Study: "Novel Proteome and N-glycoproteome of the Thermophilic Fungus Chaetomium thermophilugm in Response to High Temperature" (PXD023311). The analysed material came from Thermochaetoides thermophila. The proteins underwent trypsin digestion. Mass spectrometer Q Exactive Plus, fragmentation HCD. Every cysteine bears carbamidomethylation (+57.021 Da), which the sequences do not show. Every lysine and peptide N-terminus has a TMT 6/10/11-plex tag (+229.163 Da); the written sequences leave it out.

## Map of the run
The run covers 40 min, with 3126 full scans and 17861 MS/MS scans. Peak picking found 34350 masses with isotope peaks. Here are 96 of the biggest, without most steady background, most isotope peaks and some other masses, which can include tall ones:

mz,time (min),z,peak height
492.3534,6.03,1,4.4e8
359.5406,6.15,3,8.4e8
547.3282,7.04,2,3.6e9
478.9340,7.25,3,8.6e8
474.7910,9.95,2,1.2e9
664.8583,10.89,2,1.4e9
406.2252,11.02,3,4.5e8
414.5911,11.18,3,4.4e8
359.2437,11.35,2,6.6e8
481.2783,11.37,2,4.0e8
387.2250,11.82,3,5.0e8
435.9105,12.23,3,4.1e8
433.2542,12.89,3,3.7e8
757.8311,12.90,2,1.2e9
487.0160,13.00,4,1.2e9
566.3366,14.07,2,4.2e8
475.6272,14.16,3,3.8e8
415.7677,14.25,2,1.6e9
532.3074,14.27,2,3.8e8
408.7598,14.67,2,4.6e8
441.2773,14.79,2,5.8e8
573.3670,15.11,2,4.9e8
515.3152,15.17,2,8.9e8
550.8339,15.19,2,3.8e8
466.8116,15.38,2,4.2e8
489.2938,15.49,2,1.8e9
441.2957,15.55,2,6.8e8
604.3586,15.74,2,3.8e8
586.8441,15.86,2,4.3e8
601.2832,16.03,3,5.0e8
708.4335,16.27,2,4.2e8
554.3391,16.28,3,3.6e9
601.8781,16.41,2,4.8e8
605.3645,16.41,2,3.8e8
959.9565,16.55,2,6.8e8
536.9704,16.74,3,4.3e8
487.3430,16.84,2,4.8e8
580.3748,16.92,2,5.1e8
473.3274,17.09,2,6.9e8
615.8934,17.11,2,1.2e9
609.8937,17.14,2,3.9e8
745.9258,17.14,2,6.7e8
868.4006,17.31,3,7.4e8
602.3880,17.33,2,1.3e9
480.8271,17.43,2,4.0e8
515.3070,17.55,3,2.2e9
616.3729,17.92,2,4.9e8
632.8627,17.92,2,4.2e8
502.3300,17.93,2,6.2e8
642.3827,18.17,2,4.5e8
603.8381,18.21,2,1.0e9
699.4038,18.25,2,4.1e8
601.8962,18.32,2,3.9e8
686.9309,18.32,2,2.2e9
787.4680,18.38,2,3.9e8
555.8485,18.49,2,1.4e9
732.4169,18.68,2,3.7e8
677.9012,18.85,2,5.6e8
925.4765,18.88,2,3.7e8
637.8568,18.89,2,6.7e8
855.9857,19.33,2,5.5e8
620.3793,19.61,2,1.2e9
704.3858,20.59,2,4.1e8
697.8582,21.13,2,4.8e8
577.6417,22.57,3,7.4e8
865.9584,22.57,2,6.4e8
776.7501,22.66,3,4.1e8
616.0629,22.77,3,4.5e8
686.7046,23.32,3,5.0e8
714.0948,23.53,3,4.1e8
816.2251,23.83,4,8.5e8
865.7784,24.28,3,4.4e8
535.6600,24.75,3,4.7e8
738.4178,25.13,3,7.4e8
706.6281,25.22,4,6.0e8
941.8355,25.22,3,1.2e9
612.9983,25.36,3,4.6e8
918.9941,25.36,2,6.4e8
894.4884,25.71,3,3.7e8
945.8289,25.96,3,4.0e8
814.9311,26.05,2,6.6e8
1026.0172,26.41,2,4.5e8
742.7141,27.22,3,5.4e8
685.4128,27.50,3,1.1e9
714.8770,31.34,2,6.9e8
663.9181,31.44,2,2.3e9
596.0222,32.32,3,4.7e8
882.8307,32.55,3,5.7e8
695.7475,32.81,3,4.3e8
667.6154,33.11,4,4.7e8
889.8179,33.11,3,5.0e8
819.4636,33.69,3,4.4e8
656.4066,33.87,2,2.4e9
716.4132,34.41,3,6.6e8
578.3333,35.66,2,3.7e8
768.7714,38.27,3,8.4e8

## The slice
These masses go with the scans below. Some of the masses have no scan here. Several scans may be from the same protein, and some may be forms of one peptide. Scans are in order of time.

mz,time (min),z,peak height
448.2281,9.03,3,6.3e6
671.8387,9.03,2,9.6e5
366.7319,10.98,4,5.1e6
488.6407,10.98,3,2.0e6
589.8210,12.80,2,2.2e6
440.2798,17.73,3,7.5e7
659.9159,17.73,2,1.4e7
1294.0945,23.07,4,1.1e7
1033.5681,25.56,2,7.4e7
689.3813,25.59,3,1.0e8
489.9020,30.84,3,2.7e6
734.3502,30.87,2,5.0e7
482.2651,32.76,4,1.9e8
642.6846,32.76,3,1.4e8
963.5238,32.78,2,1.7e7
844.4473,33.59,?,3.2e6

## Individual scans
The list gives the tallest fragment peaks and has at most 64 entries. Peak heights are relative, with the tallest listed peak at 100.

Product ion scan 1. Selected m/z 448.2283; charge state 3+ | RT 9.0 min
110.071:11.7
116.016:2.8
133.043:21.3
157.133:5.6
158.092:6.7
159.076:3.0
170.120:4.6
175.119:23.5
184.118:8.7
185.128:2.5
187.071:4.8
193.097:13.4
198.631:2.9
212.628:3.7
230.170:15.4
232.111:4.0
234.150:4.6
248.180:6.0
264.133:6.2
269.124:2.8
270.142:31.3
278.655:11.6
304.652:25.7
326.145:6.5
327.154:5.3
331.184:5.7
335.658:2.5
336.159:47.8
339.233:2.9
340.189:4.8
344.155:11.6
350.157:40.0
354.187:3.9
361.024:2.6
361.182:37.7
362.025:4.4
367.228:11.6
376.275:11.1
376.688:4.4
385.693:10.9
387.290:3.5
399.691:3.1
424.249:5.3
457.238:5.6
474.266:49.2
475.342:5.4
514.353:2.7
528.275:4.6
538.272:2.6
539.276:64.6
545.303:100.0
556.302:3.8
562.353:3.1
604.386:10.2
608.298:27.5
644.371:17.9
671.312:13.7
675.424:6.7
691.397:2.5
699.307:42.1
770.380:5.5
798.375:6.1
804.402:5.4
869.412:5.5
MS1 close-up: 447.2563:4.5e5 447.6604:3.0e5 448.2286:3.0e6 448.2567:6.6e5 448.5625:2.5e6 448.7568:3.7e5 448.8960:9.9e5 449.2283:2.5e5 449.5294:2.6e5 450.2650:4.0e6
Labelled peaks: y1 = 175.119, y3 = 361.182, y4 = 474.266, y5 = 545.303, y6 = 644.371, y7 = 804.402, b1 = 367.228, b1²⁺ = 184.118, b2 = 424.249, b2²⁺ = 212.628, b3 = 539.276, b3²⁺ = 270.142, b4 = 699.307, b4²⁺ = 350.157, b5 = 798.375, b5²⁺ = 399.691, b6 = 869.412, y1-NH3 = 158.092, y3-NH3 = 344.155, y4-NH3 = 457.238, y5-NH3 = 528.275, a1 = 339.233, a4 = 671.312, a5 = 770.380, internal-AL-CO = 157.133, internal-GE-CO = 159.076, internal-AL = 185.128, internal-GE = 187.071, imm. H = 110.071, imm. C(cam) = 133.043, tag ion = 230.170
Putative peptide: HGN(deam)CVALGER
Posterior probability: 0.99
From: Acetyl-CoA hydrolase (CTHT_0015140, G0S1X1, Chaetomium thermophilum)

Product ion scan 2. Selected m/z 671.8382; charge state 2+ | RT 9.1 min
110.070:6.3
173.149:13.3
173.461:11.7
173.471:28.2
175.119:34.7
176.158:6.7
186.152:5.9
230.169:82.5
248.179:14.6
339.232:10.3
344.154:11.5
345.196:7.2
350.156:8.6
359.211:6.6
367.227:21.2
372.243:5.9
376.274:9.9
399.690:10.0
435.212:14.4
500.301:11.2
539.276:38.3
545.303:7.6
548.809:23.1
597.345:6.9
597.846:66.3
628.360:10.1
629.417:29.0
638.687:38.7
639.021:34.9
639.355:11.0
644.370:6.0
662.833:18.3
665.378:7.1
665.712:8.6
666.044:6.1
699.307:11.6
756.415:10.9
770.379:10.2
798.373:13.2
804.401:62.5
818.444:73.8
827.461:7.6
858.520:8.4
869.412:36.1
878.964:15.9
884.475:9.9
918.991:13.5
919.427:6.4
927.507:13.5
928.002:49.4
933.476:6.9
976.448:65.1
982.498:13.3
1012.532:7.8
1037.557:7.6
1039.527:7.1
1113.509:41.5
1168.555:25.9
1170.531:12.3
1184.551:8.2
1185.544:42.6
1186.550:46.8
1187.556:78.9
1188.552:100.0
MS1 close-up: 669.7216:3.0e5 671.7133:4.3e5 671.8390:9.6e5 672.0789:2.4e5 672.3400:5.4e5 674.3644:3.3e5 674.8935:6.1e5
The same neutral mass as scan 1, in a different charge state and at about the same time. Recurring here: that scan's b4, b5, b5²⁺, b6, y1, y5, y6 and y7.
Labelled peaks: y1 = 175.119, y5 = 545.303, y6 = 644.370, y7 = 804.401, y8 = 919.427, y9 = 976.448, b1 = 367.227, b3 = 539.276, b4 = 699.307, b5 = 798.373, b5²⁺ = 399.690, b6 = 869.412, b6²⁺ = 435.212, b7 = 982.498, b9 = 1168.555, y3-NH3 = 344.154, a1 = 339.232, a5 = 770.379, precursor-H2O²⁺ = 662.833, imm. H = 110.070, tag ion = 230.169
Putative peptide: HGN(deam)CVALGER
Posterior probability: 0.99
From: Acetyl-CoA hydrolase (CTHT_0015140, G0S1X1, Chaetomium thermophilum)

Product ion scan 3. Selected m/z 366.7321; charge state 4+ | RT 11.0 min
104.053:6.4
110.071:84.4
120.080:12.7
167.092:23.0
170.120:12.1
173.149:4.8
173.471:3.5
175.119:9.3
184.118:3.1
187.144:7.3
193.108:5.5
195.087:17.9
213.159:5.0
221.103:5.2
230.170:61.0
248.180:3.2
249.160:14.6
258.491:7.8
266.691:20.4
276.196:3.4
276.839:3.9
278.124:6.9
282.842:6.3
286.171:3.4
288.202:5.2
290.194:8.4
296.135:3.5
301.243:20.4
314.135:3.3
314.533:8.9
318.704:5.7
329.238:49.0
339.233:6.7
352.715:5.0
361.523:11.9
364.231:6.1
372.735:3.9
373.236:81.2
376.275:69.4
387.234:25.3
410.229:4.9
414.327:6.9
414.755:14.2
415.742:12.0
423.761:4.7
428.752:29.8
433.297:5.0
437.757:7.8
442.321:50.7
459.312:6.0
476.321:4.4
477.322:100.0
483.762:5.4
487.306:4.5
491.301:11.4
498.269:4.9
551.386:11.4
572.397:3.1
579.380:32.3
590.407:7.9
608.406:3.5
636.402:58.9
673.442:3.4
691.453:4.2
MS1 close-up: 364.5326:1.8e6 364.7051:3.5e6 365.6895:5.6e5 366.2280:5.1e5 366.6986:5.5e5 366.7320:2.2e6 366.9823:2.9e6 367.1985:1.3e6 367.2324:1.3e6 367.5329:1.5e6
Labelled peaks: y1 = 376.275, y2 = 477.322, y3 = 590.407, y4 = 691.453, y5²⁺ = 414.755, y5³⁺ = 276.839, b1 = 329.238, b2 = 442.321, b3 = 579.380, b3²⁺ = 290.194, b4 = 636.402, b4²⁺ = 318.704, b5²⁺ = 387.234, b5³⁺ = 258.491, b6²⁺ = 437.757, y2-H2O = 459.312, y3-H2O = 572.397, y4-H2O = 673.442, b6-H2O²⁺ = 428.752, a1 = 301.243, a2 = 414.327, a3 = 551.386, a4 = 608.406, internal-HG-CO = 167.092, internal-HG = 195.087, internal-GHT-H2O = 278.124, internal-GHT = 296.135, imm. H = 110.071, tag ion = 230.170
Putative peptide: VLHGHTLTK
Posterior probability: 0.99
From: Phosphoinositide phospholipase C (CTHT_0023720, G0S514, Chaetomium thermophilum)

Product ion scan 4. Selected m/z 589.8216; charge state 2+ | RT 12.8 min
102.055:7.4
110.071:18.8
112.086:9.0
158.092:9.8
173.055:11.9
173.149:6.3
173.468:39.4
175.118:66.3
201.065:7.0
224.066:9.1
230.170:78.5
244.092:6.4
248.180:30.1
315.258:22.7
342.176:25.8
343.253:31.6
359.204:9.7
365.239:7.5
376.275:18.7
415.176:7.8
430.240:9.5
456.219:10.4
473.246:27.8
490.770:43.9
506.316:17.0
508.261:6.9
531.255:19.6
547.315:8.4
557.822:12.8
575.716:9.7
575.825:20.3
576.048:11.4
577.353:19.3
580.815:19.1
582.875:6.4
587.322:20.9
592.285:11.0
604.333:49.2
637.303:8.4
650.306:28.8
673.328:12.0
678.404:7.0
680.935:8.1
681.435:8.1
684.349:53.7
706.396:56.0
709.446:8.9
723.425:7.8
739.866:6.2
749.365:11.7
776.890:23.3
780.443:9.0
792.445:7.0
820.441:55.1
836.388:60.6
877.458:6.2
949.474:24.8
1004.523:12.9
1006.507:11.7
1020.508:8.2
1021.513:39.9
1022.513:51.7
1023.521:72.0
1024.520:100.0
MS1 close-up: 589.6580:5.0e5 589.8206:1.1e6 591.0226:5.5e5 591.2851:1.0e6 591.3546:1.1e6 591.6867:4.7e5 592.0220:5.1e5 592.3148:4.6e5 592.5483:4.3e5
Labelled peaks: y1 = 175.118, y3 = 359.204, y4 = 473.246, y6 = 673.328, y7 = 836.388, b1 = 343.253, b2 = 506.316, b3 = 577.353, b4 = 706.396, b5 = 820.441, b7 = 1004.523, y1-NH3 = 158.092, y3-NH3 = 342.176, y4-NH3 = 456.219, a1 = 315.258, a4 = 678.404, a5 = 792.445, precursor-H2O²⁺ = 580.815, imm. E = 102.055, imm. R-NH3 = 112.086, tag ion = 230.170
Putative peptide: IYAENPSR
Posterior probability: 0.99
From: Acetyl-CoA hydrolase (CTHT_0015140, G0S1X1, Chaetomium thermophilum)

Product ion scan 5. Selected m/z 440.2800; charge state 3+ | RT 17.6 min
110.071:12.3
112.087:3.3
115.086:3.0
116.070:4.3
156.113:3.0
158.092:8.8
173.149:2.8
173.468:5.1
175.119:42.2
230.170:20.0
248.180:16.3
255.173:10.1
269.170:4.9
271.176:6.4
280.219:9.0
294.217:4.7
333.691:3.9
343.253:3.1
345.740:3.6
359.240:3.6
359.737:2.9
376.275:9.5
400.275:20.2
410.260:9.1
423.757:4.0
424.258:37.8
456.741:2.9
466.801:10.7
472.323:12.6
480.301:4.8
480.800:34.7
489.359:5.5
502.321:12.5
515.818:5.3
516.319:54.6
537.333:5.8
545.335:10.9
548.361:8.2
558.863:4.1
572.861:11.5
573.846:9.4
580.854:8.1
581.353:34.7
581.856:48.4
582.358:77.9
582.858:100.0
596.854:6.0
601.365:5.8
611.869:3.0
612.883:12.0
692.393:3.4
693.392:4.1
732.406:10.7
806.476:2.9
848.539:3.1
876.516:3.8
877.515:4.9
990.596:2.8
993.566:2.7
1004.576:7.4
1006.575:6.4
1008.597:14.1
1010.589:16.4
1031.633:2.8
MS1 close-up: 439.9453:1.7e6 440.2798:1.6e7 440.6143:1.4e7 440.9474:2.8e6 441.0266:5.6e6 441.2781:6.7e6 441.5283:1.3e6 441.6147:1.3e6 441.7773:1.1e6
Labelled peaks: y1 = 175.119, y3 = 359.240, y4 = 472.323, y5 = 601.365, y6 = 732.406, b1²⁺ = 294.217, b2²⁺ = 359.737, b3²⁺ = 424.258, b4²⁺ = 480.800, b5 = 1031.633, b5²⁺ = 516.319, b6²⁺ = 572.861, y1-NH3 = 158.092, y2-NH3 = 271.176, imm. R-NH3 = 112.087, tag ion = 230.170
Putative peptide: KMELALR
Posterior probability: 0.99
From: Acetyl-CoA hydrolase (CTHT_0015140, G0S1X1, Chaetomium thermophilum)

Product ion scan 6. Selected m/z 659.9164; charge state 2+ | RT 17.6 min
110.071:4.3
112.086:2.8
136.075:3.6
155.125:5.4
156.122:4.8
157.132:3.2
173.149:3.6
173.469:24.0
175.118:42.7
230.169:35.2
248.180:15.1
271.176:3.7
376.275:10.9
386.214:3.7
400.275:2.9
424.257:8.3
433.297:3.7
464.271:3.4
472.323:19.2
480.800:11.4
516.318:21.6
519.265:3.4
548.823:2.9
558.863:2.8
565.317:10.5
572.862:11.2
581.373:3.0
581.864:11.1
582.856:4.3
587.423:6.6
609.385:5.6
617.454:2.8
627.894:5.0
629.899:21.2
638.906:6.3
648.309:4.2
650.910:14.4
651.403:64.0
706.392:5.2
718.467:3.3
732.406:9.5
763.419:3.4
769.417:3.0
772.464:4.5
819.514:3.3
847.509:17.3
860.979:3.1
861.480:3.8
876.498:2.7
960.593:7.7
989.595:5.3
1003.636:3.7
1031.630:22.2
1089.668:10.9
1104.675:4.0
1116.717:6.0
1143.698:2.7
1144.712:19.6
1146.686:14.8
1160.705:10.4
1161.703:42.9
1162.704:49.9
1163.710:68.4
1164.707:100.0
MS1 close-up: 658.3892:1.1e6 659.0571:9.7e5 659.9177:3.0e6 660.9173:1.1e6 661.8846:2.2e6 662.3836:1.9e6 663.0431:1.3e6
The same neutral mass as scan 5, in a different charge state and at about the same time. The peaks in common include that scan's b4²⁺, b5, b5²⁺, b6²⁺, y1, y4 and y6.
Labelled peaks: y1 = 175.118, y4 = 472.323, y6 = 732.406, b1 = 587.423, b2 = 718.467, b3 = 847.509, b4 = 960.593, b4²⁺ = 480.800, b5 = 1031.630, b5²⁺ = 516.318, b6 = 1144.712, b6²⁺ = 572.862, y2-NH3 = 271.176, a3 = 819.514, a5 = 1003.636, a6 = 1116.717, precursor-H2O²⁺ = 650.910, precursor-NH3²⁺ = 651.403, imm. R-NH3 = 112.086, tag ion = 230.169
Putative peptide: KMELALR
Posterior probability: 0.98
From: Acetyl-CoA hydrolase (CTHT_0015140, G0S1X1, Chaetomium thermophilum)

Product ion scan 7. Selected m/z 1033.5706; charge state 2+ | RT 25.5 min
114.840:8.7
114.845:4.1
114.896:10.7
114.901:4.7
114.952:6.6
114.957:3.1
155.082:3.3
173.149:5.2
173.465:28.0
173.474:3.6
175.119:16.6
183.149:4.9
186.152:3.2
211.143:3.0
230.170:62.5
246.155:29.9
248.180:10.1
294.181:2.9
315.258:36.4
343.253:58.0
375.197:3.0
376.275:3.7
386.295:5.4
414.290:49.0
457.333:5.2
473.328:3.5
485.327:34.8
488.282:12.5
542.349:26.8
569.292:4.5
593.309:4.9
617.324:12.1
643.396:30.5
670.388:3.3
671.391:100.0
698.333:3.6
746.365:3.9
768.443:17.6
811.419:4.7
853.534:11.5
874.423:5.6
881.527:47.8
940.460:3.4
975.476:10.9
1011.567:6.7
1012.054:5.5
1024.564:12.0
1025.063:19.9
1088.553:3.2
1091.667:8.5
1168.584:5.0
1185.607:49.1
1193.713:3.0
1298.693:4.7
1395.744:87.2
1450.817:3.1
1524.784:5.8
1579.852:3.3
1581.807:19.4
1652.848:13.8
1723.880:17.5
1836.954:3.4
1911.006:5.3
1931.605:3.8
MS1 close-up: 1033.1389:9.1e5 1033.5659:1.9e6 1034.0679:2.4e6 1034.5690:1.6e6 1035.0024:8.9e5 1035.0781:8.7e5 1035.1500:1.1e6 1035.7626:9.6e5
Labelled peaks: y1 = 175.119, y2 = 246.155, y3 = 375.197, y4 = 488.282, y5 = 617.324, y6 = 746.365, y7 = 874.423, y8 = 975.476, y9 = 1088.553, y10 = 1185.607, y10²⁺ = 593.309, y11 = 1298.693, y12 = 1395.744, y13 = 1524.784, y14 = 1581.807, y15 = 1652.848, y16 = 1723.880, b1 = 343.253, b2 = 414.290, b3 = 485.327, b4 = 542.349, b5 = 671.391, b6 = 768.443, b7 = 881.527, b9 = 1091.667, y10-NH3 = 1168.584, a1 = 315.258, a2 = 386.295, a3 = 457.333, a5 = 643.396, a7 = 853.534, precursor-H2O²⁺ = 1024.564, precursor-NH3²⁺ = 1025.063, internal-PL-CO = 183.149, internal-PL = 211.143, internal-PLTQE = 569.292, internal-PLTQEE = 698.333, tag ion = 230.170
Putative peptide: IAAGEPLPLTQEEIEAR
Posterior probability: 0.99
From: Acetyl-CoA hydrolase (CTHT_0015140, G0S1X1, Chaetomium thermophilum)

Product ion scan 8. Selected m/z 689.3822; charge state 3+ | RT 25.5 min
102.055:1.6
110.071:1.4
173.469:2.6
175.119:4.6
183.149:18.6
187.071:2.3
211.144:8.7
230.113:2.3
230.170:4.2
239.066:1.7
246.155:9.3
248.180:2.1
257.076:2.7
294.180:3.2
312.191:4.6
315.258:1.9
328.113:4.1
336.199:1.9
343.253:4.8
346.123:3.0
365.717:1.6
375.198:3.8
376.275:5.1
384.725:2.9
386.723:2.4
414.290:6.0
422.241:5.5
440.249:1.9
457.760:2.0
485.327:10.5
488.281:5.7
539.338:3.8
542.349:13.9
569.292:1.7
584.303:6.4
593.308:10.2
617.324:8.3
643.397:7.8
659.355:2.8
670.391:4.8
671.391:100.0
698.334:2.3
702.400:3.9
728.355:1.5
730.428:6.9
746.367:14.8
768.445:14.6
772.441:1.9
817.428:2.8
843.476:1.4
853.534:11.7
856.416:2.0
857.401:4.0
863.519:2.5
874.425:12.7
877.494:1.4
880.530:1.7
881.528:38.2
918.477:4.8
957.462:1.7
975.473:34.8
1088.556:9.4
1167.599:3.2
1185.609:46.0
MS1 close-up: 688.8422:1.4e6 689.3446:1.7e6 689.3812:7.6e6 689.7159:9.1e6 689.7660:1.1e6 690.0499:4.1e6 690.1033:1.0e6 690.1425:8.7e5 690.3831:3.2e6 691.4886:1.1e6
Same neutral mass as scan 7, at another charge and at about the same time. Shared peaks include scan 7's y4, y5, y6, y7, y8, y9, y10 and y10²⁺.
Labelled peaks: y1 = 175.119, y2 = 246.155, y3 = 375.198, y4 = 488.281, y5 = 617.324, y6 = 746.367, y7 = 874.425, y8 = 975.473, y9 = 1088.556, y10 = 1185.609, y10²⁺ = 593.308, b1 = 343.253, b2 = 414.290, b3 = 485.327, b4 = 542.349, b5 = 671.391, b6 = 768.445, b7 = 881.528, y6-H2O = 728.355, y7-H2O = 856.416, y7-NH3 = 857.401, y8-H2O = 957.462, y10-H2O = 1167.599, y10-H2O²⁺ = 584.303, b7-H2O = 863.519, a1 = 315.258, a5 = 643.397, a7 = 853.534, internal-PL-CO = 183.149, internal-GE = 187.071, internal-PL = 211.144, internal-TQ = 230.113, internal-PLT-H2O = 294.180, internal-PLT = 312.191, internal-PLTQ = 440.249, internal-PLTQE = 569.292, internal-PLTQEE = 698.334, imm. E = 102.055, tag ion = 230.170
Putative peptide: IAAGEPLPLTQEEIEAR
Posterior probability: 0.99
From: Acetyl-CoA hydrolase (CTHT_0015140, G0S1X1, Chaetomium thermophilum)

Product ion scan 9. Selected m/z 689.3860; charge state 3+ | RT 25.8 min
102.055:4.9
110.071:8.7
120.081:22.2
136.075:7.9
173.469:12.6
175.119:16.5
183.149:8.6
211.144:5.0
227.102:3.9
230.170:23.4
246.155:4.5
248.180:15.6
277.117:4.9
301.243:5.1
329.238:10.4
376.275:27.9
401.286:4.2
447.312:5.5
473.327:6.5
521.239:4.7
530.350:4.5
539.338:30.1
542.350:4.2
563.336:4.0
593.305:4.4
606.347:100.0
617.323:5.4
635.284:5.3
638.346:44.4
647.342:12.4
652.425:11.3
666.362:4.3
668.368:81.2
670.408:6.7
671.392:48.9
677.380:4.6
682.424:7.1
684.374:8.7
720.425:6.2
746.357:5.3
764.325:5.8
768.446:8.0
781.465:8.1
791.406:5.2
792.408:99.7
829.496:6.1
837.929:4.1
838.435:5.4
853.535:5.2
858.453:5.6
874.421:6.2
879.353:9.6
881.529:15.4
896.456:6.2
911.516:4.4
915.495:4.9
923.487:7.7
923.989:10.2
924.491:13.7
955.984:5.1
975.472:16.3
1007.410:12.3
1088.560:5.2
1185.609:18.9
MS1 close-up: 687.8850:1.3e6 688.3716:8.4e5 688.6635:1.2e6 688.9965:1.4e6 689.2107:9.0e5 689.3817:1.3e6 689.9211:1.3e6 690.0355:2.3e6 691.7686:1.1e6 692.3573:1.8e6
Same neutral mass as scan 7, at another charge and at about the same time. The peaks in common include scan 7's y2, y5, y6, y7, y8, y9, y10 and y10²⁺.
Labelled peaks: y1 = 175.119, y2 = 246.155, y5 = 617.323, y6 = 746.357, y7 = 874.421, y8 = 975.472, y9 = 1088.560, y10 = 1185.609, y10²⁺ = 593.305, y14²⁺ = 791.406, b4 = 542.350, b5 = 671.392, b6 = 768.446, b7 = 881.529, a7 = 853.535, imm. E = 102.055, tag ion = 230.170
Putative peptide: IAAGEPLPLTQEEIEAR
Posterior probability: 0.90
From: Acetyl-CoA hydrolase (CTHT_0015140, G0S1X1, Chaetomium thermophilum)

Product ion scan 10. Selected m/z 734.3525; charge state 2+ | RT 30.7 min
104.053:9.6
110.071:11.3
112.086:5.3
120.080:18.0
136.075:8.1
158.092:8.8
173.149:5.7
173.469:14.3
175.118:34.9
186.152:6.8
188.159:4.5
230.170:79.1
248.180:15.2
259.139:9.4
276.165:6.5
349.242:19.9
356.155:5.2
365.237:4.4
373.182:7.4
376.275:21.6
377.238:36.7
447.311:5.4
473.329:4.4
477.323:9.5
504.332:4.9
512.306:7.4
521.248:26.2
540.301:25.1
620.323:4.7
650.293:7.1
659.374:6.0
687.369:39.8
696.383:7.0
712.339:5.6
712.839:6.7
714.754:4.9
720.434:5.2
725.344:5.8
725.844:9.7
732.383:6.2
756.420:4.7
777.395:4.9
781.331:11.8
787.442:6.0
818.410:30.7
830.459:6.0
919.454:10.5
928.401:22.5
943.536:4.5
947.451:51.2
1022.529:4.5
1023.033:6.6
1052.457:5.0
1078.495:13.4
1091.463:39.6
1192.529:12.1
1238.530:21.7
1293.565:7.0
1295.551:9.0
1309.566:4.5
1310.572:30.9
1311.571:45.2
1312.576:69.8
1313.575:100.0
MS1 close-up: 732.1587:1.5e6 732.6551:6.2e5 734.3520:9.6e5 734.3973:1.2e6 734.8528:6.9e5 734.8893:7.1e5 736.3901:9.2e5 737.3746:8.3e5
Labelled peaks: y1 = 175.118, y2 = 276.165, y4 = 521.248, y5 = 650.293, y6 = 781.331, y7 = 928.401, y8 = 1091.463, b1 = 377.238, b2 = 540.301, b3 = 687.369, b4 = 818.410, b5 = 947.451, b6 = 1078.495, b7 = 1192.529, y1-NH3 = 158.092, y2-NH3 = 259.139, y3-NH3 = 373.182, a1 = 349.242, a2 = 512.306, a3 = 659.374, a5 = 919.454, precursor-H2O²⁺ = 725.344, precursor-NH3²⁺ = 725.844, imm. M = 104.053, imm. R-NH3 = 112.086, imm. F = 120.080, imm. Y = 136.075, tag ion = 230.170
Putative peptide: FYFMEMNTR
Posterior probability: 0.99
From: Acetyl-CoA hydrolase (CTHT_0015140, G0S1X1, Chaetomium thermophilum)

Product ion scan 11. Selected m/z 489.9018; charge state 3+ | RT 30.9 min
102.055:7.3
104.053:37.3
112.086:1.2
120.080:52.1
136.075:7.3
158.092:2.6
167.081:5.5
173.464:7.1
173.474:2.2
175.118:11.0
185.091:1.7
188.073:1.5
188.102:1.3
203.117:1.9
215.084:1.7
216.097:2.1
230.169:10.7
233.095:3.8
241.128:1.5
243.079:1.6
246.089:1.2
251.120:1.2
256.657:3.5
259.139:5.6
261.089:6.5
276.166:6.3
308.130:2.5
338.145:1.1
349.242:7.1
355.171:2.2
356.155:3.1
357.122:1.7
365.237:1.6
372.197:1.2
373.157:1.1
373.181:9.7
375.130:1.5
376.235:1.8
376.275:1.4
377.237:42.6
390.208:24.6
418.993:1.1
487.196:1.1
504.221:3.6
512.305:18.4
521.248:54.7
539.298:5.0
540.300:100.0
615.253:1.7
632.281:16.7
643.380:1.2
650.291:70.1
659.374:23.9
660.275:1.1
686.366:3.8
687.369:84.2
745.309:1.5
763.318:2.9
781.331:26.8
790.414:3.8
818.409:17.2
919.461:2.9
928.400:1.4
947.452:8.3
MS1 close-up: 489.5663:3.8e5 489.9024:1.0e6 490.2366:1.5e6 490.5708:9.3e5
Same neutral mass as scan 10, at another charge and at about the same time. Shared peaks include scan 10's b4, b5, y1, y2, y4, y5, y6 and y7.
Labelled peaks: y1 = 175.118, y2 = 276.166, y3 = 390.208, y4 = 521.248, y5 = 650.291, y6 = 781.331, y7 = 928.400, b1 = 377.237, b2 = 540.300, b3 = 687.369, b4 = 818.409, b5 = 947.452, y1-NH3 = 158.092, y2-NH3 = 259.139, y3-H2O = 372.197, y3-NH3 = 373.181, y4-NH3 = 504.221, y5-H2O = 632.281, y6-H2O = 763.318, a1 = 349.242, a2 = 512.305, a3 = 659.374, a4 = 790.414, a5 = 919.461, internal-NT-CO = 188.102, internal-NT = 216.097, internal-ME-CO = 233.095, internal-ME-H2O = 243.079, internal-MN = 246.089, internal-ME = 261.089, internal-EMN-H2O = 357.122, internal-EMN = 375.130, imm. E = 102.055, imm. M = 104.053, imm. R-NH3 = 112.086, imm. F = 120.080, imm. Y = 136.075, tag ion = 230.169
Putative peptide: FYFMEMNTR
Posterior probability: 0.99
From: Acetyl-CoA hydrolase (CTHT_0015140, G0S1X1, Chaetomium thermophilum)

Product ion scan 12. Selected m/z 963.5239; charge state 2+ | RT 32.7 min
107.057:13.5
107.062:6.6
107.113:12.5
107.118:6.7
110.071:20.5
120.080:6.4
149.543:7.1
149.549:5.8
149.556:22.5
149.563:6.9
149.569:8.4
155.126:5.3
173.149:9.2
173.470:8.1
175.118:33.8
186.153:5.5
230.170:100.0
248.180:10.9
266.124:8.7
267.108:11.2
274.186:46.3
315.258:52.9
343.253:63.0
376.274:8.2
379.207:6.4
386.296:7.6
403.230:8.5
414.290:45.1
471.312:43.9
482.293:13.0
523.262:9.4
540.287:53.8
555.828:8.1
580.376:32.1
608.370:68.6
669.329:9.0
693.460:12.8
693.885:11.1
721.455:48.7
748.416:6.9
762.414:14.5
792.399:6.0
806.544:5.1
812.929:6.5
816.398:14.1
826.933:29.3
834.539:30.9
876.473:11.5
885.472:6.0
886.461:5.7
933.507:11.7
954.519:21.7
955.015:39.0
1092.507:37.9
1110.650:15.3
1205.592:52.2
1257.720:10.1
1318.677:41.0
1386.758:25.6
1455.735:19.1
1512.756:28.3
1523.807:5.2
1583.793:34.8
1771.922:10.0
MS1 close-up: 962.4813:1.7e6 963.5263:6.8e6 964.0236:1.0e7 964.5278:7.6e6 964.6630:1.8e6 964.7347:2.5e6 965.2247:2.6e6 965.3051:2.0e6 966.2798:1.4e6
Labelled peaks: y1 = 175.118, y2 = 274.186, y3 = 403.230, y4 = 540.287, y5 = 669.329, y6 = 816.398, y8 = 1092.507, y9 = 1205.592, y10 = 1318.677, y11 = 1455.735, y12 = 1512.756, y13 = 1583.793, y13²⁺ = 792.399, b1 = 343.253, b2 = 414.290, b3 = 471.312, b4 = 608.370, b5 = 721.455, b6 = 834.539, b7²⁺ = 482.293, b8 = 1110.650, b8²⁺ = 555.828, b9 = 1257.720, b10 = 1386.758, b10²⁺ = 693.885, b11 = 1523.807, b11²⁺ = 762.414, b12²⁺ = 826.933, b13²⁺ = 876.473, y4-NH3 = 523.262, a1 = 315.258, a2 = 386.296, a4 = 580.376, a5 = 693.460, a6 = 806.544, precursor-H2O²⁺ = 954.519, precursor-NH3²⁺ = 955.015, internal-AGH = 266.124, internal-EH = 267.108, internal-AGHL = 379.207, imm. H = 110.071, imm. F = 120.080, tag ion = 230.170
Putative peptide: IAGHLIEFFEHEVR
Posterior probability: 0.99
From: Acetyl-CoA hydrolase (CTHT_0015140, G0S1X1, Chaetomium thermophilum)

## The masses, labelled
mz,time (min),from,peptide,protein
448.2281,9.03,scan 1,HGN(deam)CVALGER,Acetyl-CoA hydrolase (G0S1X1)
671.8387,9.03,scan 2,HGN(deam)CVALGER,Acetyl-CoA hydrolase (G0S1X1)
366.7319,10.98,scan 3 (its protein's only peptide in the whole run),VLHGHTLTK,Phosphoinositide phospholipase C (G0S514) (rests on one peptide)
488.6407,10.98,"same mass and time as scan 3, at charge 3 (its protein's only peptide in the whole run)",VLHGHTLTK,Phosphoinositide phospholipase C (G0S514) (rests on one peptide)
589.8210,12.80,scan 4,IYAENPSR,Acetyl-CoA hydrolase (G0S1X1)
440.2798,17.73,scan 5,KMELALR,Acetyl-CoA hydrolase (G0S1X1)
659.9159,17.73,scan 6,KMELALR,Acetyl-CoA hydrolase (G0S1X1)
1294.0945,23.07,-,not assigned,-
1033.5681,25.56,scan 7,IAAGEPLPLTQEEIEAR,Acetyl-CoA hydrolase (G0S1X1)
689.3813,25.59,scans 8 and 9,IAAGEPLPLTQEEIEAR,Acetyl-CoA hydrolase (G0S1X1)
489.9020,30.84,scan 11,FYFMEMNTR,Acetyl-CoA hydrolase (G0S1X1)
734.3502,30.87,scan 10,FYFMEMNTR,Acetyl-CoA hydrolase (G0S1X1)
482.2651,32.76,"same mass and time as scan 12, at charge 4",IAGHLIEFFEHEVR,Acetyl-CoA hydrolase (G0S1X1)
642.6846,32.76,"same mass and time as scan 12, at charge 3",IAGHLIEFFEHEVR,Acetyl-CoA hydrolase (G0S1X1)
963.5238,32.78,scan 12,IAGHLIEFFEHEVR,Acetyl-CoA hydrolase (G0S1X1)
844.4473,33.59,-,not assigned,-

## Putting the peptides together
- Scans 1, 2, 4, 5, 6, 7, 8, 9, 10, 11 and 12: 6 peptides of Acetyl-CoA hydrolase (CTHT_0015140, G0S1X1, Chaetomium thermophilum). These scans cover residues 252-265, 910-919, 977-985, 1008-1024, 1036-1043 and 1103-1109 of its 1587 residues.